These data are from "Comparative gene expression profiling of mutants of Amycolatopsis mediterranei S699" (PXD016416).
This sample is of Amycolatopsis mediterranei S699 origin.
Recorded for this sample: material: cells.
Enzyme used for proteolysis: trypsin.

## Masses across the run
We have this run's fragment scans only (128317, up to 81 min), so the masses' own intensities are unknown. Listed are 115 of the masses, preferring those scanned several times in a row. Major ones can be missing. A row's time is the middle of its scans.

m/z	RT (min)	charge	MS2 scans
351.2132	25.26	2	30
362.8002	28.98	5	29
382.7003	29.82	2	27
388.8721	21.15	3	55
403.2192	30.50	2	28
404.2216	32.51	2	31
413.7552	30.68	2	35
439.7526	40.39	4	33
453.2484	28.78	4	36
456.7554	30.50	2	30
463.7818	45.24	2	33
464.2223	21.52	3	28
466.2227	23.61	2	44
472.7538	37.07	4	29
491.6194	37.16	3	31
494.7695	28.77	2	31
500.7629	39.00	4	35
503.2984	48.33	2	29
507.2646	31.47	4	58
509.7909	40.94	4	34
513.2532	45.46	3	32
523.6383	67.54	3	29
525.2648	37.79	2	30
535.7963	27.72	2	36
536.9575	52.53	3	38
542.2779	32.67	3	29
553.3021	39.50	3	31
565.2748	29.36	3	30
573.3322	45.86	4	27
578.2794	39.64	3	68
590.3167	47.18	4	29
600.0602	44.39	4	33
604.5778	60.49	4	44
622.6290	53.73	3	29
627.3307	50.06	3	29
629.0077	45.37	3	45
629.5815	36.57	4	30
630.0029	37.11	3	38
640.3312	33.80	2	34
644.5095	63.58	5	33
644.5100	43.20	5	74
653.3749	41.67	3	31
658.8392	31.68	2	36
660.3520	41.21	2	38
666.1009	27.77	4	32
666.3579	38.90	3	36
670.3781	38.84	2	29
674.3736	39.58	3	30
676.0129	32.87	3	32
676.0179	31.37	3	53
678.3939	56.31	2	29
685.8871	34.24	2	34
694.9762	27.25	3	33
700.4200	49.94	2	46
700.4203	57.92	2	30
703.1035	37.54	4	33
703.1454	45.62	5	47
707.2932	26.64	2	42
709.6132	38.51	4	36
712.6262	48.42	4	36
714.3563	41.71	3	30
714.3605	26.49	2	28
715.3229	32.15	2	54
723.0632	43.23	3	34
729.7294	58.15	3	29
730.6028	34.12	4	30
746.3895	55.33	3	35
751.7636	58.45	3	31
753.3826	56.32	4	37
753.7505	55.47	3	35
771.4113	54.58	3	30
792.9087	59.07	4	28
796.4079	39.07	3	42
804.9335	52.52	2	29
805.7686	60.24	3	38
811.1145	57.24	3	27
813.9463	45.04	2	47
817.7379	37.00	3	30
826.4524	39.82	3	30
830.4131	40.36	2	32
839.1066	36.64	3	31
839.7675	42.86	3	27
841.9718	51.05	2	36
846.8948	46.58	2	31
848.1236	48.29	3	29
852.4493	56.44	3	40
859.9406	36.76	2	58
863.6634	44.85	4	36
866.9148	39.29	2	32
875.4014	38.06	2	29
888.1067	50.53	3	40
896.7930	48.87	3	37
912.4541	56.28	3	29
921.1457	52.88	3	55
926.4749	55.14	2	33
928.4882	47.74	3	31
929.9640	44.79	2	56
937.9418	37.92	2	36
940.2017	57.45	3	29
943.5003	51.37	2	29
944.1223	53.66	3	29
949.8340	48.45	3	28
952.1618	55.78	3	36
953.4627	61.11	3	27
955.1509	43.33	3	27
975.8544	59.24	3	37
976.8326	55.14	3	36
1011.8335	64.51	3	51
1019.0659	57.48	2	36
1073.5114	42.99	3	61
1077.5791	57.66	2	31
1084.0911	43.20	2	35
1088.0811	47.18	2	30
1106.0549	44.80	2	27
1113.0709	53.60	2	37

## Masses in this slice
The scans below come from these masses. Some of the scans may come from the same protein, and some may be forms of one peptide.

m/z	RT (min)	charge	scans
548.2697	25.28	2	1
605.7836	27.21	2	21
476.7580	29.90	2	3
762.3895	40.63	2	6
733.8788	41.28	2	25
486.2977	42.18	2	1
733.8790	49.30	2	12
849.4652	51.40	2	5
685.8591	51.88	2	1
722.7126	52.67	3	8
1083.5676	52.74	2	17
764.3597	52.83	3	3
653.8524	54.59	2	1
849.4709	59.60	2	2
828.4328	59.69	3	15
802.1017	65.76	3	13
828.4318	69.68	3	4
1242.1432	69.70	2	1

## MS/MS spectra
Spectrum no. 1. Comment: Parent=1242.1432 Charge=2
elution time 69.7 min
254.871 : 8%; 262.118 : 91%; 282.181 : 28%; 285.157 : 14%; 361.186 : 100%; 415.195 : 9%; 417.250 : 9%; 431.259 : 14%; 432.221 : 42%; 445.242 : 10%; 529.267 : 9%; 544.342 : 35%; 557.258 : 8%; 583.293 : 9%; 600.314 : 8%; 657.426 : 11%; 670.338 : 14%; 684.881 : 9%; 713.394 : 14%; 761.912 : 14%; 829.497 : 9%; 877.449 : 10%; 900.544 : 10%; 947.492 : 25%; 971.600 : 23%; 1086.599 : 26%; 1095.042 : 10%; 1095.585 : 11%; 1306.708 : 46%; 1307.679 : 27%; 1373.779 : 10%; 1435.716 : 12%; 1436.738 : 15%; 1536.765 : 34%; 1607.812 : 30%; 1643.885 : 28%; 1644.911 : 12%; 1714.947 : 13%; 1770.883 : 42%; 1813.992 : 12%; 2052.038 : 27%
Candidate peptides:
1. FNVAPAIYATEGYDAATAIINAVK (99%)
Protein: Branched-chain amino acid ABC transporter periplasmic protein (RAM_31480, A0A9R0UBG1)
Fragment assignments:
262.12  b2
282.18  PAI internal
361.19  b3
415.20  b4-NH3
431.26  y4
432.22  b4
445.24  PAIY internal
529.27  b5
544.34  y5
583.29  b6-NH3
600.31  b6
657.43  y6
713.39  b7
829.50  y8
900.54  y9
947.49  b9
971.60  y10
1086.60  y11
1306.71  y13
1435.72  y14
1536.77  y15
1607.81  y16
1770.88  y17
2052.04  y20

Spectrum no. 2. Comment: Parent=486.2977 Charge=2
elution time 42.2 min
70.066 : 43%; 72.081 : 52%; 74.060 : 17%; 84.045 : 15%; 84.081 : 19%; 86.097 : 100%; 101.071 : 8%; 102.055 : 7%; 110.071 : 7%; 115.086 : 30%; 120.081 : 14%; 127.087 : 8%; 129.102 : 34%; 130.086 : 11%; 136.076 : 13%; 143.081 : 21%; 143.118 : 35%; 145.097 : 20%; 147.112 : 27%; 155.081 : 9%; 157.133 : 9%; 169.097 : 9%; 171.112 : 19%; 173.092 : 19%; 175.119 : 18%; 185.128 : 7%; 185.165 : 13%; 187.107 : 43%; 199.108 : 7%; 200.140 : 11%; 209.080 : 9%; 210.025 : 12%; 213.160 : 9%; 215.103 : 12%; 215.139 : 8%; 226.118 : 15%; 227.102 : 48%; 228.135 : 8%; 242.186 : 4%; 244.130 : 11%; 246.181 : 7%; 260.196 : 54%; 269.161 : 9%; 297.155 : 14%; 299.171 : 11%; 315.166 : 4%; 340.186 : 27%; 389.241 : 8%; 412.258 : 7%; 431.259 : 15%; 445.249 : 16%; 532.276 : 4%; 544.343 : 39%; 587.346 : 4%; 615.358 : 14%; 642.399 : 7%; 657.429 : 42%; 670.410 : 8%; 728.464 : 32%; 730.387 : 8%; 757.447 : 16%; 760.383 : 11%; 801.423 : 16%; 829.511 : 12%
Against scan 1, the neutral mass is about 1511.69 Da lighter. The peaks in common include that scan's y4, y5, y6 and y8.
Candidate peptides:
1. AATAIINAVK (99%)
Protein: Branched-chain amino acid ABC transporter periplasmic protein (RAM_31480, A0A9R0UBG1)
Fragment assignments:
72.08  immonium V
74.06  immonium T
84.08  immonium K-NH3
86.10  immonium L/I
115.09  a2
129.10  y1-H2O
130.09  y1-NH3
143.08  b2
147.11  y1
226.12  b3-H2O
244.13  b3
246.18  y2
297.16  b4-H2O
299.17  INA internal
315.17  b4
431.26  y4
544.34  y5
657.43  y6
728.46  y7
829.51  y8

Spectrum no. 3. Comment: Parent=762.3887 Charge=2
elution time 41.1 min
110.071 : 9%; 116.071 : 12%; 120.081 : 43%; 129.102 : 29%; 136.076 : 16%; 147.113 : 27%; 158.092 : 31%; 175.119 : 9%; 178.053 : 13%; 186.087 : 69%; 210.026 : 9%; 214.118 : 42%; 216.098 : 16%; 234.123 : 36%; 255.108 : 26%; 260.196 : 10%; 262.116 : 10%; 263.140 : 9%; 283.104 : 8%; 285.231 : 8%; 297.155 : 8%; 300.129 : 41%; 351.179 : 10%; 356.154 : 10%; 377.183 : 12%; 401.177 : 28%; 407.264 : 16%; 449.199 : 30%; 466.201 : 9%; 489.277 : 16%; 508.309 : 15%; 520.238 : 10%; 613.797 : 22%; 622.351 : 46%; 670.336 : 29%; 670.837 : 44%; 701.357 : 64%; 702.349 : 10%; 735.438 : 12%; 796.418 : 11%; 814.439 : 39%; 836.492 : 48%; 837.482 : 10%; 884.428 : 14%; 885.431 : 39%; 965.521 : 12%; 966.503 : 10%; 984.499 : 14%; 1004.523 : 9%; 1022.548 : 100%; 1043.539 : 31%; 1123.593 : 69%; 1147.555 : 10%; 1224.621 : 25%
Candidate peptides:
1. (cam)-AGNTTGETINTFLK (70%)
Protein: Branched-chain amino acid ABC transporter periplasmic protein (RAM_31480, A0A9R0UBG1), if the peptide is right
Fragment assignments:
120.08  immonium F
129.10  y1-H2O
147.11  y1
158.09  a2
186.09  b2
216.10  NT internal
260.20  y2
283.10  b3-NH3
300.13  b3
401.18  b4
407.26  y3
508.31  y4
622.35  y5
735.44  y6
836.49  y7
965.52  y8
1022.55  y9
1123.59  y10

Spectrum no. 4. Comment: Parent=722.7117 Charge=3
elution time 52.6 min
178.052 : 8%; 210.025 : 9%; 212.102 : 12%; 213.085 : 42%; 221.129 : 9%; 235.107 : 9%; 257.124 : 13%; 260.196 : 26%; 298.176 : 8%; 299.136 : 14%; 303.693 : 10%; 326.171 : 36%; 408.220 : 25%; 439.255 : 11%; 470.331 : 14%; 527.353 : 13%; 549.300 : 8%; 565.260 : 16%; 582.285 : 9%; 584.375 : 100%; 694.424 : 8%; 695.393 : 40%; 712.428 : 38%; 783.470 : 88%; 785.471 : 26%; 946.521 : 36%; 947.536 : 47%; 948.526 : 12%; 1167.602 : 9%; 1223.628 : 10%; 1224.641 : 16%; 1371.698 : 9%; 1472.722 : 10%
Candidate peptides:
1. AANPDIITFGGYYAQGGPLLK (99%)
Protein: Branched-chain amino acid ABC transporter periplasmic protein (RAM_31480, A0A9R0UBG1)
Fragment assignments:
212.10  NP internal
213.09  PD internal
235.11  YA internal
257.12  b3
260.20  y2
326.17  PDI internal
439.26  PDII internal
470.33  y4
527.35  y5
565.26  b6-NH3
582.29  b6
584.38  y6
712.43  y7
783.47  y8
946.52  y9
1223.63  y12

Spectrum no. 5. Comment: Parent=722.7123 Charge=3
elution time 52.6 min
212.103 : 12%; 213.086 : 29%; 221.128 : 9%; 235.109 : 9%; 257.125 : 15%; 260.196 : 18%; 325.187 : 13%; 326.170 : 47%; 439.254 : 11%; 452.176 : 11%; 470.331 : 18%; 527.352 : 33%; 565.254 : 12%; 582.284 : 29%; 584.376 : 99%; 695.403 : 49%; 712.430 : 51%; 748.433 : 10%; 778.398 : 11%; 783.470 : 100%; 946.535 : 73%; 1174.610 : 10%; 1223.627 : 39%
Same precursor as scan 4 and at about the same time. Shared peaks include that scan's y2, y4, y5, y6, y7, y8, y9 and y12.
Candidate peptides:
1. AANPDIITFGGYYAQGGPLLK (99%)
Protein: Branched-chain amino acid ABC transporter periplasmic protein (RAM_31480, A0A9R0UBG1)
Fragment assignments:
212.10  NP internal
213.09  PD internal
257.13  b3
260.20  y2
325.19  GGPL internal
326.17  PDI internal
439.25  PDII internal
452.18  b5-NH3
470.33  y4
527.35  y5
565.25  b6-NH3
582.28  b6
584.38  y6
695.40  y7-NH3
712.43  y7
778.40  b8-H2O
783.47  y8
946.54  y9
1223.63  y12

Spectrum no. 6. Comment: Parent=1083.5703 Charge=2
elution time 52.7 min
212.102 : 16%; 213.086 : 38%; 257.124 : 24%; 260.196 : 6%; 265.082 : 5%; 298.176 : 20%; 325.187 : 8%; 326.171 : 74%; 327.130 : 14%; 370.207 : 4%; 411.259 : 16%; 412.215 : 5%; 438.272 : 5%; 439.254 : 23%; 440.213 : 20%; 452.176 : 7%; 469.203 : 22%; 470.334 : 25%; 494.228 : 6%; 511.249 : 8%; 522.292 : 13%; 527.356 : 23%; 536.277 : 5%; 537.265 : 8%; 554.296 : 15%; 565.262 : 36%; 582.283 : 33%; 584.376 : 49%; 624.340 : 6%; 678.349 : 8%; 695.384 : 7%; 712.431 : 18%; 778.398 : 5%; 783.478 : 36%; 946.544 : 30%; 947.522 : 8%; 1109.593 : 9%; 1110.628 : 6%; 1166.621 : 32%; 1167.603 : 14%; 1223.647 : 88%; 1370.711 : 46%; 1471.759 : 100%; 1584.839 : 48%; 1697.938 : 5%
Same neutral mass as scan 5, in a different charge state and at about the same time. The peaks in common include that scan's y2, y4, y5, y6, y7, y8, y9 and y12.
Candidate peptides:
1. AANPDIITFGGYYAQGGPLLK (99%)
Protein: Branched-chain amino acid ABC transporter periplasmic protein (RAM_31480, A0A9R0UBG1)
Fragment assignments:
212.10  NP internal
213.09  PD internal
257.12  b3
260.20  y2
325.19  GGPL internal
326.17  PDI internal
327.13  NPD internal
439.25  PDII internal
440.21  NPDI internal
452.18  b5-NH3
469.20  b5
470.33  y4
527.36  y5
554.30  a6
565.26  b6-NH3
582.28  b6
584.38  y6
678.35  b7-NH3
695.38  b7
712.43  y7
778.40  b8-H2O
783.48  y8
946.54  y9
1109.59  y10
1166.62  y11
1223.65  y12
1370.71  y13
1471.76  y14
1584.84  y15
1697.94  y16

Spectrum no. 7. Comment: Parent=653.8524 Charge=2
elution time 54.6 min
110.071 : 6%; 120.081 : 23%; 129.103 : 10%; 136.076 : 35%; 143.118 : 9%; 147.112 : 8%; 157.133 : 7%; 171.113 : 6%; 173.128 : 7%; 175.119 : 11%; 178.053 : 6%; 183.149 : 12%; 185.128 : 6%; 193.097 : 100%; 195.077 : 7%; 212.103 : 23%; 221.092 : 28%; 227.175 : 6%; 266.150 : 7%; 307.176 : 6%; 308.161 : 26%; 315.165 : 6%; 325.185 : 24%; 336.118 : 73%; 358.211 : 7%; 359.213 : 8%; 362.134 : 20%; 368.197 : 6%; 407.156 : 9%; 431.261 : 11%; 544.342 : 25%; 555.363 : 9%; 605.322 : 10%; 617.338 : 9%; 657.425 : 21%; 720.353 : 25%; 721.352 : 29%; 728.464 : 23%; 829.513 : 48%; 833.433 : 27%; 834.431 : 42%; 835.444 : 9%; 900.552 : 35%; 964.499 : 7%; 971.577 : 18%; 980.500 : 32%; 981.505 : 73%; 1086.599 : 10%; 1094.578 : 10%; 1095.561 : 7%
Compared with scan 2, this peptide measures about 335.11 Da heavier. Shared peaks include scan 2's y1, y4, y5, y6, y7 and y8.
Candidate peptides:
1. GYDAATAIINAVK (99%)
Protein: Branched-chain amino acid ABC transporter periplasmic protein (RAM_31480, A0A9R0UBG1)
Fragment assignments:
129.10  y1-H2O
136.08  immonium Y
143.12  AV-CO internal
147.11  y1
157.13  AI-CO internal
171.11  AV internal
185.13  AI internal
193.10  a2
221.09  b2
227.18  II internal
315.17  AATA internal
336.12  b3
407.16  b4
431.26  y4
544.34  y5
657.43  y6
728.46  y7
829.51  y8
900.55  y9
971.58  y10

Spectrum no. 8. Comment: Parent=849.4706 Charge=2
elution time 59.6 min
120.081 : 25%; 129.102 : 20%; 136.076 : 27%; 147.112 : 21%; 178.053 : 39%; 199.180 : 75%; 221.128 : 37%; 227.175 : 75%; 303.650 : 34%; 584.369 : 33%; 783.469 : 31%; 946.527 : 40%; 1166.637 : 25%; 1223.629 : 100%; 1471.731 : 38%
Compared with scan 4, this peptide measures about 468.19 Da lighter. Recurring here: that scan's y6, y8, y9 and y12.
Candidate peptides:
1. IITFGGYYAQGGPLLK (90%)
Protein: Branched-chain amino acid ABC transporter periplasmic protein (RAM_31480, A0A9R0UBG1)
Fragment assignments:
120.08  immonium F
129.10  y1-H2O
136.08  immonium Y
147.11  y1
199.18  a2
227.18  b2
584.37  y6
783.47  y8
946.53  y9
1166.64  y11
1223.63  y12
1471.73  y14

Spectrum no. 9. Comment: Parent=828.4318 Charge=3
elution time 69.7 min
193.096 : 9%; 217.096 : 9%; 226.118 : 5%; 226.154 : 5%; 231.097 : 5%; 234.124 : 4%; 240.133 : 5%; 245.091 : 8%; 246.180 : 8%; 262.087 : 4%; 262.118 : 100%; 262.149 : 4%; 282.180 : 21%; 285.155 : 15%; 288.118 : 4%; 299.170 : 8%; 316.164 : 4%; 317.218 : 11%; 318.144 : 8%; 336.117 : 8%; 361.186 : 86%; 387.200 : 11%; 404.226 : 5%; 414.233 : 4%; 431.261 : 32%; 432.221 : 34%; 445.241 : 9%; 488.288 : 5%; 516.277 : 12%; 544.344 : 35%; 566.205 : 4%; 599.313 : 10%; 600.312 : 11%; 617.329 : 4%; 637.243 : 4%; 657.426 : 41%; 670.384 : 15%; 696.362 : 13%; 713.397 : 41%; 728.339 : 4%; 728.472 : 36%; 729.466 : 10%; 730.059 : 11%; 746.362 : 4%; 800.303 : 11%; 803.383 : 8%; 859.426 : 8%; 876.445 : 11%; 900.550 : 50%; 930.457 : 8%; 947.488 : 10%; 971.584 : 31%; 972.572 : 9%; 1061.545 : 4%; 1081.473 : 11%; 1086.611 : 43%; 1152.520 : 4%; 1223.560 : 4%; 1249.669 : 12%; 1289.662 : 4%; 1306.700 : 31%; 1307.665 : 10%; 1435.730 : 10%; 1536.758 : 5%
The same neutral mass as scan 1, at another charge and at about the same time. Shared peaks include scan 1's y4, y5, y6, y9, y10, y11, y13 and y14.
Candidate peptides:
1. FNVAPAIYATEGYDAATAIINAVK (99%)
Protein: Branched-chain amino acid ABC transporter periplasmic protein (RAM_31480, A0A9R0UBG1)
Fragment assignments:
231.10  TE internal
234.12  a2
240.13  APA internal
245.09  b2-NH3
246.18  y2
262.12  b2
282.18  PAI internal
285.16  NVA internal
288.12  TEG internal
299.17  INA internal
317.22  y3
336.12  GYD internal
361.19  b3
404.23  a4
414.23  y4-NH3
431.26  y4
432.22  b4
445.24  PAIY internal
516.28  PAIYA internal
544.34  y5
600.31  b6
617.33  PAIYAT internal
657.43  y6
696.36  b7-NH3
713.40  b7
728.47  y7
859.43  b8-NH3
876.45  b8
900.55  y9
930.46  b9-NH3
947.49  b9
971.58  y10
1086.61  y11
1249.67  y12
1289.66  y13-NH3
1306.70  y13
1435.73  y14

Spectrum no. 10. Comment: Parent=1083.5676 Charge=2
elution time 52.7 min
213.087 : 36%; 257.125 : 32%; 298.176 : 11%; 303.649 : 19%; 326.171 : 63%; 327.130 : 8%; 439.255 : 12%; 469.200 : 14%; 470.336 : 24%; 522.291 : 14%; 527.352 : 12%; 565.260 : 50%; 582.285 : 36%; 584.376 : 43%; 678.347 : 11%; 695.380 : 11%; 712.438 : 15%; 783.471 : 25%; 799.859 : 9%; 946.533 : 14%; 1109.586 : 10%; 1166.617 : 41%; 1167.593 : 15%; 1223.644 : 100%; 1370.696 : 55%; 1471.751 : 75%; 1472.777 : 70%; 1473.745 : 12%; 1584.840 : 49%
Same precursor as scan 6 and at about the same time. The peaks in common include scan 6's y8, y9, y10, y11, y12, y13, y14 and y15.
Candidate peptides:
1. AANPDIITFGGYYAQGGPLLK (99%)
Protein: Branched-chain amino acid ABC transporter periplasmic protein (RAM_31480, A0A9R0UBG1)
Fragment assignments:
213.09  PD internal
257.13  b3
326.17  PDI internal
327.13  NPD internal
439.26  PDII internal
469.20  b5
470.34  y4
527.35  y5
565.26  b6-NH3
582.29  b6
584.38  y6
678.35  b7-NH3
695.38  b7
712.44  y7
783.47  y8
946.53  y9
1109.59  y10
1166.62  y11
1223.64  y12
1370.70  y13
1471.75  y14
1584.84  y15

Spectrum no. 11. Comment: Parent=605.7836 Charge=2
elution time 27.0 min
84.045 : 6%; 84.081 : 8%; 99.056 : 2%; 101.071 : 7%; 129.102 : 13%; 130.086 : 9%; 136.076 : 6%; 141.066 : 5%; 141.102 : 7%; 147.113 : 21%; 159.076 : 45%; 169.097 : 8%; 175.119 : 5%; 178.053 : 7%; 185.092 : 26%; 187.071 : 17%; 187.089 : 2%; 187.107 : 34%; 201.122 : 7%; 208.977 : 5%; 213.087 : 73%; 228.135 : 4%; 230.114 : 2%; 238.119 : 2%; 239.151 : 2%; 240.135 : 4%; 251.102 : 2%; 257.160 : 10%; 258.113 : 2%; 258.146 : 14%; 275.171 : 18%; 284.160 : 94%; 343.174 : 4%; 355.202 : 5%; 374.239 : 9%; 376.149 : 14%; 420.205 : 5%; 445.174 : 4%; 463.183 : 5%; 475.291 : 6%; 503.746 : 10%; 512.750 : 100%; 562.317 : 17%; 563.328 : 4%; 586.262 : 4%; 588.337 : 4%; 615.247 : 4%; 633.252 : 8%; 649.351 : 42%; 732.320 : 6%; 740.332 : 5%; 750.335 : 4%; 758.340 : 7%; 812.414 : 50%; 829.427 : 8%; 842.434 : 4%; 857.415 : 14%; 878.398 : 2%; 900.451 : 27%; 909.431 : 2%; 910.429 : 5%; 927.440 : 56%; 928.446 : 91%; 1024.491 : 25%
Candidate peptides:
1. DAPDYSSTVQK (99%)
Protein: Branched-chain amino acid ABC transporter periplasmic protein (RAM_31480, A0A9R0UBG1)
Fragment assignments:
84.05  immonium Q-NH3
84.08  immonium K-NH3
101.07  immonium Q
129.10  y1-H2O
130.09  y1-NH3
136.08  immonium Y
141.10  AP-CO internal
147.11  y1
159.08  a2
169.10  AP internal
185.09  PD-CO internal
187.07  b2
201.12  TV internal
213.09  PD internal
228.14  VQ internal
251.10  YS internal
257.16  y2-H2O
258.15  y2-NH3
275.17  y2
374.24  y3
376.15  PDY internal
463.18  PDYS internal
475.29  y4
503.75  y9-H2O^2
512.75  y9^2
562.32  y5
649.35  y6
812.41  y7
909.43  y8-H2O
927.44  y8
1024.49  y9
Further peaks fit a co-eluting peptide: RADQDATVAPPA [z=2] - y2 187.11, y3 284.16, b3 343.17, b7 758.34, b8 857.42, b9 928.45

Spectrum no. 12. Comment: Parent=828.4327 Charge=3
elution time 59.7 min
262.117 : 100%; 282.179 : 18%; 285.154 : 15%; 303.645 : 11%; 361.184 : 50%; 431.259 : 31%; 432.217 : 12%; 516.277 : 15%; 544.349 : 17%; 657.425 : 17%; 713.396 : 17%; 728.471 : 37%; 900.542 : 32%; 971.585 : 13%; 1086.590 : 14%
The same precursor as scan 9, but 10 min earlier. Recurring here: scan 9's b7, y4, y5, y6, y7, y9, y10 and y11.
Candidate peptides:
1. FNVAPAIYATEGYDAATAIINAVK (90%)
Protein: Branched-chain amino acid ABC transporter periplasmic protein (RAM_31480, A0A9R0UBG1)
Fragment assignments:
262.12  b2
282.18  PAI internal
285.15  NVA internal
361.18  b3
431.26  y4
432.22  b4
516.28  PAIYA internal
544.35  y5
657.43  y6
713.40  b7
728.47  y7
900.54  y9
971.59  y10
1086.59  y11

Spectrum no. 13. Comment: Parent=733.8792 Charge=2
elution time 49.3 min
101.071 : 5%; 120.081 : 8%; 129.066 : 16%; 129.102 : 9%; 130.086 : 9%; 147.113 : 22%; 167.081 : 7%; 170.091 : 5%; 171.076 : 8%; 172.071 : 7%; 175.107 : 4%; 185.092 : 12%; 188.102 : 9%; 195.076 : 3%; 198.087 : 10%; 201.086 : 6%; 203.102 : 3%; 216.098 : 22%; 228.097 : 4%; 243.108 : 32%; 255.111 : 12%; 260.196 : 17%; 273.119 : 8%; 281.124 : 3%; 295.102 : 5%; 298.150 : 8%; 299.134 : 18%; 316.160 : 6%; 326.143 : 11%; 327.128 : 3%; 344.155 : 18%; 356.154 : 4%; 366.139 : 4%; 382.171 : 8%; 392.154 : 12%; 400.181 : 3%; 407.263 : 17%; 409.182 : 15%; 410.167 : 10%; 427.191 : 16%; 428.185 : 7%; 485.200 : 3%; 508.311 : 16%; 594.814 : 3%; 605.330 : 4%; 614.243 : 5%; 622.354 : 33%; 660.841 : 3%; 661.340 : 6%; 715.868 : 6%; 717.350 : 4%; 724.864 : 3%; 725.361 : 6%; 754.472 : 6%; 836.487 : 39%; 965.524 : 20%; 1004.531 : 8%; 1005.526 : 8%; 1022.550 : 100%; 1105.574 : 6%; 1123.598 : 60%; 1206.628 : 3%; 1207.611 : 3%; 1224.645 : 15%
Candidate peptides:
1. AGNTTGETINTFLK (99%)
Protein: Branched-chain amino acid ABC transporter periplasmic protein (RAM_31480, A0A9R0UBG1)
Fragment assignments:
101.07  a2
120.08  immonium F
129.07  b2
129.10  y1-H2O
130.09  y1-NH3
147.11  y1
172.07  GN internal
175.11  TT-CO internal
185.09  TT-H2O internal
188.10  NT-CO internal
198.09  NT-H2O internal
203.10  TT internal
216.10  NT internal
243.11  b3
260.20  y2
273.12  GNT internal
316.16  a4
326.14  b4-H2O
327.13  b4-NH3
344.16  b4
407.26  y3
427.19  b5-H2O
485.20  b6-NH3
508.31  y4
605.33  y5-NH3
614.24  b7-NH3
622.35  y5
660.84  y12-H2O^2
724.86  precursor-H2O^2
725.36  precursor-NH3^2
836.49  y7
965.52  y8
1004.53  y9-H2O
1005.53  y9-NH3
1022.55  y9
1123.60  y10
1206.63  y11-H2O
1207.61  y11-NH3
1224.65  y11

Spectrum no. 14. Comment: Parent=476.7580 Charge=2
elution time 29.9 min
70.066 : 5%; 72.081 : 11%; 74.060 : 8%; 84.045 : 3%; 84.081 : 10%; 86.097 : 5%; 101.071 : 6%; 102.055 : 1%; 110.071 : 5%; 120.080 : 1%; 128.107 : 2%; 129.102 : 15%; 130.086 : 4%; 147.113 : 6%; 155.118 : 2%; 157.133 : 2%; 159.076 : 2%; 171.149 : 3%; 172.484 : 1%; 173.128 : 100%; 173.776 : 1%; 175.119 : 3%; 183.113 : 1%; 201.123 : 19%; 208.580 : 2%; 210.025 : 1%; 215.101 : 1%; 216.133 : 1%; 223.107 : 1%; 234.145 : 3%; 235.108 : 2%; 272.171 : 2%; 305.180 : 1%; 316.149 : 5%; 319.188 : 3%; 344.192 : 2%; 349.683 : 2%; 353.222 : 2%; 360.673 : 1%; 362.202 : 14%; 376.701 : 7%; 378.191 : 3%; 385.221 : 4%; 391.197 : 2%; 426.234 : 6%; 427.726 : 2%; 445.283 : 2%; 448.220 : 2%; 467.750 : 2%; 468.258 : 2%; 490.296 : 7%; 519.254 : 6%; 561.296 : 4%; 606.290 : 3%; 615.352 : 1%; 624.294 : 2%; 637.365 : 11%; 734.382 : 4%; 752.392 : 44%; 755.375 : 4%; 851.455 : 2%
Candidate peptides:
1. TVDFKGASK (99%)
Protein: Branched-chain amino acid ABC transporter periplasmic protein (RAM_31480, A0A9R0UBG1)
Fragment assignments:
72.08  immonium V
74.06  a1
84.08  immonium K-NH3
120.08  immonium F
129.10  y1-H2O
130.09  y1-NH3
147.11  y1
159.08  AS internal
173.13  a2
183.11  b2-H2O
201.12  b2
215.10  VD internal
216.13  y2-H2O
234.15  y2
305.18  y3
316.15  b3
319.19  y6^2
344.19  y4-H2O
362.20  y4
376.70  y7^2
391.20  DFK internal
426.23  y8^2
448.22  DFKG internal
467.75  precursor-H2O^2
490.30  y5
637.37  y6
734.38  y7-H2O
752.39  y7
851.46  y8

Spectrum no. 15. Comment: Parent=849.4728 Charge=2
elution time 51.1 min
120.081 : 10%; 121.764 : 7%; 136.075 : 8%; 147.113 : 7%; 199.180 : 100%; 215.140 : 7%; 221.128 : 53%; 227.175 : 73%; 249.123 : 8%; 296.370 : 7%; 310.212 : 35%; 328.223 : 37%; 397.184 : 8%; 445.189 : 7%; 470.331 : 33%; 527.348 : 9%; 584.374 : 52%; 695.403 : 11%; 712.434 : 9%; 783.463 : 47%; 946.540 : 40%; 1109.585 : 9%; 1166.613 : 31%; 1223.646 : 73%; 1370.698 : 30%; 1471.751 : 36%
Same precursor as scan 8, but 8 min earlier. The peaks in common include that scan's b2, y1, y6, y8, y9, y11, y12 and y14.
Candidate peptides:
1. IITFGGYYAQGGPLLK (90%)
Protein: Branched-chain amino acid ABC transporter periplasmic protein (RAM_31480, A0A9R0UBG1)
Fragment assignments:
120.08  immonium F
136.08  immonium Y
147.11  y1
199.18  a2
215.14  IT internal
221.13  TF-CO internal
227.18  b2
249.12  TF internal
310.21  b3-H2O
328.22  b3
470.33  y4
527.35  y5
584.37  y6
695.40  y7-NH3
712.43  y7
783.46  y8
946.54  y9
1109.59  y10
1166.61  y11
1223.65  y12
1370.70  y13
1471.75  y14

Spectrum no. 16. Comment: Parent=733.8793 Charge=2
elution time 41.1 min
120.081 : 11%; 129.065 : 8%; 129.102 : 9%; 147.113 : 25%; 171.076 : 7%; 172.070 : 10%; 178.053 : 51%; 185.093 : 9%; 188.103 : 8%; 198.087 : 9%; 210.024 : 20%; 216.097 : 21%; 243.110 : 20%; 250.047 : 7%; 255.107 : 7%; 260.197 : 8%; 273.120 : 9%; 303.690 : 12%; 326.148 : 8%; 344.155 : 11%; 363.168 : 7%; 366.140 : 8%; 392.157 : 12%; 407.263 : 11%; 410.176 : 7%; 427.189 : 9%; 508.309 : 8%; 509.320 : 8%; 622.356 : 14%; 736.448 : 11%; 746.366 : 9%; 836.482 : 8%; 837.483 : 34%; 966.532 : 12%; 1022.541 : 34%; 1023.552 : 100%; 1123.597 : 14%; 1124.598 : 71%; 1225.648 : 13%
Same precursor as scan 13, but 8 min earlier. The peaks in common include that scan's y1, y2, y3, y4, y5, y7, y9 and y10.
Candidate peptides:
1. AGNTTGETINTFLK (99%)
Protein: Branched-chain amino acid ABC transporter periplasmic protein (RAM_31480, A0A9R0UBG1)
Fragment assignments:
120.08  immonium F
129.07  b2
129.10  y1-H2O
147.11  y1
243.11  b3
255.11  GNT-H2O internal
260.20  y2
273.12  GNT internal
326.15  b4-H2O
344.16  b4
363.17  NTF internal
407.26  y3
427.19  b5-H2O
508.31  y4
622.36  y5
836.48  y7
1022.54  y9
1123.60  y10

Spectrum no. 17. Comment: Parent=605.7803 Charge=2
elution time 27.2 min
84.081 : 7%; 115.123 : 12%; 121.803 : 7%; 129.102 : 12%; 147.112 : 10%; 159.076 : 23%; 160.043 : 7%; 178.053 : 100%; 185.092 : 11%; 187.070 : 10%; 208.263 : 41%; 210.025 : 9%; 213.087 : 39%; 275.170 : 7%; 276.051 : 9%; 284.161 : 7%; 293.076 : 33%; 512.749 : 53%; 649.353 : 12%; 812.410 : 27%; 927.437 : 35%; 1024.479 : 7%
Same precursor as scan 11 and at about the same time. Recurring here: scan 11's b2, y1, y2, y6, y7, y8 and y9^2.
Candidate peptides:
1. DAPDYSSTVQK (90%)
Protein: Branched-chain amino acid ABC transporter periplasmic protein (RAM_31480, A0A9R0UBG1)
Fragment assignments:
84.08  immonium K-NH3
129.10  y1-H2O
147.11  y1
159.08  a2
187.07  b2
275.17  y2
512.75  y9^2
649.35  y6
812.41  y7
927.44  y8

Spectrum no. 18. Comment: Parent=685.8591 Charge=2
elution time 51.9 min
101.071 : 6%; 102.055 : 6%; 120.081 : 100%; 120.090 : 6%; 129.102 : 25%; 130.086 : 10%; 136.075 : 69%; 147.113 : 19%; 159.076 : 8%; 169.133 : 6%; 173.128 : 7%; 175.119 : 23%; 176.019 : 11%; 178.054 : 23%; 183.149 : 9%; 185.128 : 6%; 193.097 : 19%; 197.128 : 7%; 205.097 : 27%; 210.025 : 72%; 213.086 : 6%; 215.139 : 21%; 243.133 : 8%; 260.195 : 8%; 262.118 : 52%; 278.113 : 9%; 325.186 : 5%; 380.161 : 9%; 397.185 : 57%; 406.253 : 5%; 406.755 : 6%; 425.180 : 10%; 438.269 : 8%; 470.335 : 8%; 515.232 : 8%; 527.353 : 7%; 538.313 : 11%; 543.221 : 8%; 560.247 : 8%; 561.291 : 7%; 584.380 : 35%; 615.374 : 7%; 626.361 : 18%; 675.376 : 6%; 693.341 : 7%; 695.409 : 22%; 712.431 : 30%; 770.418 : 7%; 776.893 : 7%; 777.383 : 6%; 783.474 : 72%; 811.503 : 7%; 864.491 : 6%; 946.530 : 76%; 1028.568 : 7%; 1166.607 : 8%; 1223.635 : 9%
Compared with scan 8, the neutral mass is about 327.22 Da lighter. Recurring here: scan 8's y1, y6, y8, y9 and y12.
Candidate peptides:
1. FGGYYAQGGPLLK (99%)
Protein: Branched-chain amino acid ABC transporter periplasmic protein (RAM_31480, A0A9R0UBG1)
Fragment assignments:
101.07  immonium Q
120.08  immonium F
129.10  y1-H2O
130.09  y1-NH3
136.08  immonium Y
147.11  y1
205.10  b2
260.20  y2
262.12  b3
278.11  GGY internal
325.19  GGPL internal
397.19  a4
425.18  b4
470.34  y4
527.35  y5
584.38  y6
695.41  y7-NH3
712.43  y7
783.47  y8
946.53  y9
1166.61  y11
1223.64  y12

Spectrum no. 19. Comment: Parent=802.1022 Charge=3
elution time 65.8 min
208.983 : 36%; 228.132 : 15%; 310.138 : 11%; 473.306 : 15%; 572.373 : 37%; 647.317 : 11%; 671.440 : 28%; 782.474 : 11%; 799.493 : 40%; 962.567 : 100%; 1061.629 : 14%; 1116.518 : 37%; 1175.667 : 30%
Candidate peptides:
1. FKANGEPETAAINVYQVVGGVIK (90%)
Protein: Branched-chain amino acid ABC transporter periplasmic protein (RAM_31480, A0A9R0UBG1)
Fragment assignments:
228.13  IN internal
473.31  y5
572.37  y6
647.32  b6
671.44  y7
782.47  y8-NH3
799.49  y8
962.57  y9
1061.63  y10
1116.52  b11
1175.67  y11

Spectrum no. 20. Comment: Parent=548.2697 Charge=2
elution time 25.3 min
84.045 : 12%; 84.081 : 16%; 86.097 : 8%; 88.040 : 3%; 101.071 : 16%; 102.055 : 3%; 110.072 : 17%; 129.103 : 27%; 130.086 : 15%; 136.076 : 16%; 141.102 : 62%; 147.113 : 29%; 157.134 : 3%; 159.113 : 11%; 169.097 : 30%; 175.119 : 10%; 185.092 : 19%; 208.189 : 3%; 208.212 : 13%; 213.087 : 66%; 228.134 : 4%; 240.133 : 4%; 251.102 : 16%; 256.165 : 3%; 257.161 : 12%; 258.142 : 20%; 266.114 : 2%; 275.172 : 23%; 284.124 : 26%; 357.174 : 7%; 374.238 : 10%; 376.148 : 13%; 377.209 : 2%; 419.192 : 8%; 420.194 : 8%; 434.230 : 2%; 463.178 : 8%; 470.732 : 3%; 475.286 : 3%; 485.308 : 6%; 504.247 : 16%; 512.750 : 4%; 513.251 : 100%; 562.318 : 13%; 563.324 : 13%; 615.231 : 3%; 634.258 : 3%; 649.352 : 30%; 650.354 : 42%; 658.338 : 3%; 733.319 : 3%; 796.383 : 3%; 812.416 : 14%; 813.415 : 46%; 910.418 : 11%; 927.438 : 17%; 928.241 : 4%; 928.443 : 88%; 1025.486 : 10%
Relative to scan 17, this peptide measures about 115.02 Da lighter. The peaks in common include scan 17's y1, y2, y6, y7, y8 and y9^2.
Candidate peptides:
1. APDYSSTVQK (99%)
Protein: Branched-chain amino acid ABC transporter periplasmic protein (RAM_31480, A0A9R0UBG1)
Fragment assignments:
84.05  immonium Q-NH3
84.08  immonium K-NH3
88.04  immonium D
101.07  immonium Q
129.10  y1-H2O
130.09  y1-NH3
136.08  immonium Y
141.10  a2
147.11  y1
169.10  b2
257.16  y2-H2O
258.14  y2-NH3
266.11  b3-H2O
275.17  y2
284.12  b3
374.24  y3
376.15  PDY internal
463.18  PDYS internal
475.29  y4
512.75  y9^2
562.32  y5
649.35  y6
812.42  y7
910.42  y8-NH3
927.44  y8

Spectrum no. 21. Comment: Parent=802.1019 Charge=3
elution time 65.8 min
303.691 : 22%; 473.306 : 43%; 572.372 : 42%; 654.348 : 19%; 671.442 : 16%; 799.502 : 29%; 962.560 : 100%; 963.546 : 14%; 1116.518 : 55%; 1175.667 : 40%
The same precursor as scan 19 and at about the same time. The peaks in common include scan 19's b11, y5, y6, y7, y8, y9 and y11.
Candidate peptides:
1. FKANGEPETAAINVYQVVGGVIK (90%)
Protein: Branched-chain amino acid ABC transporter periplasmic protein (RAM_31480, A0A9R0UBG1)
Fragment assignments:
473.31  y5
572.37  y6
671.44  y7
799.50  y8
962.56  y9
1116.52  b11
1175.67  y11

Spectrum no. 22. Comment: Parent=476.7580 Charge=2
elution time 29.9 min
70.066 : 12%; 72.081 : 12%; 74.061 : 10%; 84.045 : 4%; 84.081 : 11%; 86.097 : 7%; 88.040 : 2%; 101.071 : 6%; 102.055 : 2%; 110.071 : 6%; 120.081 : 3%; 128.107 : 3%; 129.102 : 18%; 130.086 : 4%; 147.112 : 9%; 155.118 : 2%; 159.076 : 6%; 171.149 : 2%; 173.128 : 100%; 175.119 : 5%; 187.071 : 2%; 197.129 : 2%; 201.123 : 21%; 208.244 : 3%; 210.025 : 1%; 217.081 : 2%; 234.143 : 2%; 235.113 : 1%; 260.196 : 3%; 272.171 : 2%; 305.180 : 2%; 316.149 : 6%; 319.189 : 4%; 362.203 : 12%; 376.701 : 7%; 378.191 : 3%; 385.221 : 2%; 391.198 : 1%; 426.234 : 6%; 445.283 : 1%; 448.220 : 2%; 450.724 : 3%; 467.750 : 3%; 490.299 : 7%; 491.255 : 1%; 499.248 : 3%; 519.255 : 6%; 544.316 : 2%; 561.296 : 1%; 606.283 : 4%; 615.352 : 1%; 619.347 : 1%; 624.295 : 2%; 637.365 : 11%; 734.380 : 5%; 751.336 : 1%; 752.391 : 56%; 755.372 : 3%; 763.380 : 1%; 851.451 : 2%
The same precursor as scan 14 and at about the same time. The peaks in common include scan 14's y3, y4, y5, y6, y6^2, y7, y7^2 and y8^2.
Candidate peptides:
1. TVDFKGASK (99%)
Protein: Branched-chain amino acid ABC transporter periplasmic protein (RAM_31480, A0A9R0UBG1)
Fragment assignments:
72.08  immonium V
74.06  a1
84.08  immonium K-NH3
88.04  immonium D
120.08  immonium F
129.10  y1-H2O
130.09  y1-NH3
147.11  y1
159.08  AS internal
173.13  a2
201.12  b2
234.14  y2
305.18  y3
316.15  b3
319.19  y6^2
362.20  y4
376.70  y7^2
391.20  DFK internal
426.23  y8^2
448.22  DFKG internal
467.75  precursor-H2O^2
490.30  y5
637.37  y6
734.38  y7-H2O
752.39  y7

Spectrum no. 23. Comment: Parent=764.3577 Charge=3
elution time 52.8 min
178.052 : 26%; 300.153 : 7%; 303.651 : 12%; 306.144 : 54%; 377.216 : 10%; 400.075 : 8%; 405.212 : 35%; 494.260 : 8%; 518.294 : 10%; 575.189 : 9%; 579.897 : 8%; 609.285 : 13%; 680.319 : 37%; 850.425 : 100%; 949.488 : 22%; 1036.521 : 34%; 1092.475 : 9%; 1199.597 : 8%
Candidate peptides:
1. SAFVISDDQEYSVGLADAFEK (90%)
Protein: Branched-chain amino acid ABC transporter periplasmic protein (RAM_31480, A0A9R0UBG1)
Fragment assignments:
300.15  LAD internal
306.14  b3
377.22  a4
405.21  b4
494.26  y4
518.29  b5
609.29  y5
680.32  y6
850.43  y8
949.49  y9
1036.52  y10
1092.48  b10
1199.60  y11

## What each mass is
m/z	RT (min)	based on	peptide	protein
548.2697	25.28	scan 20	APDYSSTVQK	Branched-chain amino acid ABC transporter periplasmic protein (A0A9R0UBG1)
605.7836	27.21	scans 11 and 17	DAPDYSSTVQK	Branched-chain amino acid ABC transporter periplasmic protein (A0A9R0UBG1)
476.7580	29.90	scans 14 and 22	TVDFKGASK	Branched-chain amino acid ABC transporter periplasmic protein (A0A9R0UBG1)
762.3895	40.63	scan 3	(cam)-AGNTTGETINTFLK (uncertain)	Branched-chain amino acid ABC transporter periplasmic protein (A0A9R0UBG1), if the peptide is right
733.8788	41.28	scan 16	AGNTTGETINTFLK	Branched-chain amino acid ABC transporter periplasmic protein (A0A9R0UBG1)
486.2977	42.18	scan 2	AATAIINAVK	Branched-chain amino acid ABC transporter periplasmic protein (A0A9R0UBG1)
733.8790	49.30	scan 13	AGNTTGETINTFLK	Branched-chain amino acid ABC transporter periplasmic protein (A0A9R0UBG1)
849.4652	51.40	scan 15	IITFGGYYAQGGPLLK	Branched-chain amino acid ABC transporter periplasmic protein (A0A9R0UBG1)
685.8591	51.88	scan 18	FGGYYAQGGPLLK	Branched-chain amino acid ABC transporter periplasmic protein (A0A9R0UBG1)
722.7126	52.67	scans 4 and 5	AANPDIITFGGYYAQGGPLLK	Branched-chain amino acid ABC transporter periplasmic protein (A0A9R0UBG1)
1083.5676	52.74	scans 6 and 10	AANPDIITFGGYYAQGGPLLK	Branched-chain amino acid ABC transporter periplasmic protein (A0A9R0UBG1)
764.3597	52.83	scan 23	SAFVISDDQEYSVGLADAFEK	Branched-chain amino acid ABC transporter periplasmic protein (A0A9R0UBG1)
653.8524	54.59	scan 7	GYDAATAIINAVK	Branched-chain amino acid ABC transporter periplasmic protein (A0A9R0UBG1)
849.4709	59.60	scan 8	IITFGGYYAQGGPLLK	Branched-chain amino acid ABC transporter periplasmic protein (A0A9R0UBG1)
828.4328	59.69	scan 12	FNVAPAIYATEGYDAATAIINAVK	Branched-chain amino acid ABC transporter periplasmic protein (A0A9R0UBG1)
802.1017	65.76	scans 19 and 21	FKANGEPETAAINVYQVVGGVIK	Branched-chain amino acid ABC transporter periplasmic protein (A0A9R0UBG1)
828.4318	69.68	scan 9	FNVAPAIYATEGYDAATAIINAVK	Branched-chain amino acid ABC transporter periplasmic protein (A0A9R0UBG1)
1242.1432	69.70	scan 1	FNVAPAIYATEGYDAATAIINAVK	Branched-chain amino acid ABC transporter periplasmic protein (A0A9R0UBG1)

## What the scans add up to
- Scans 1, 2, 4, 5, 6, 7, 8, 9, 10, 11, 12, 13, 14, 15, 16, 17, 18, 19, 20, 21, 22 and 23: 12 peptides of Branched-chain amino acid ABC transporter periplasmic protein (RAM_31480, A0A9R0UBG1). These scans cover residues 170-190, 207-217, 220-240, 299-345 and 349-371 of its 383 residues. Scan 3 may belong here too.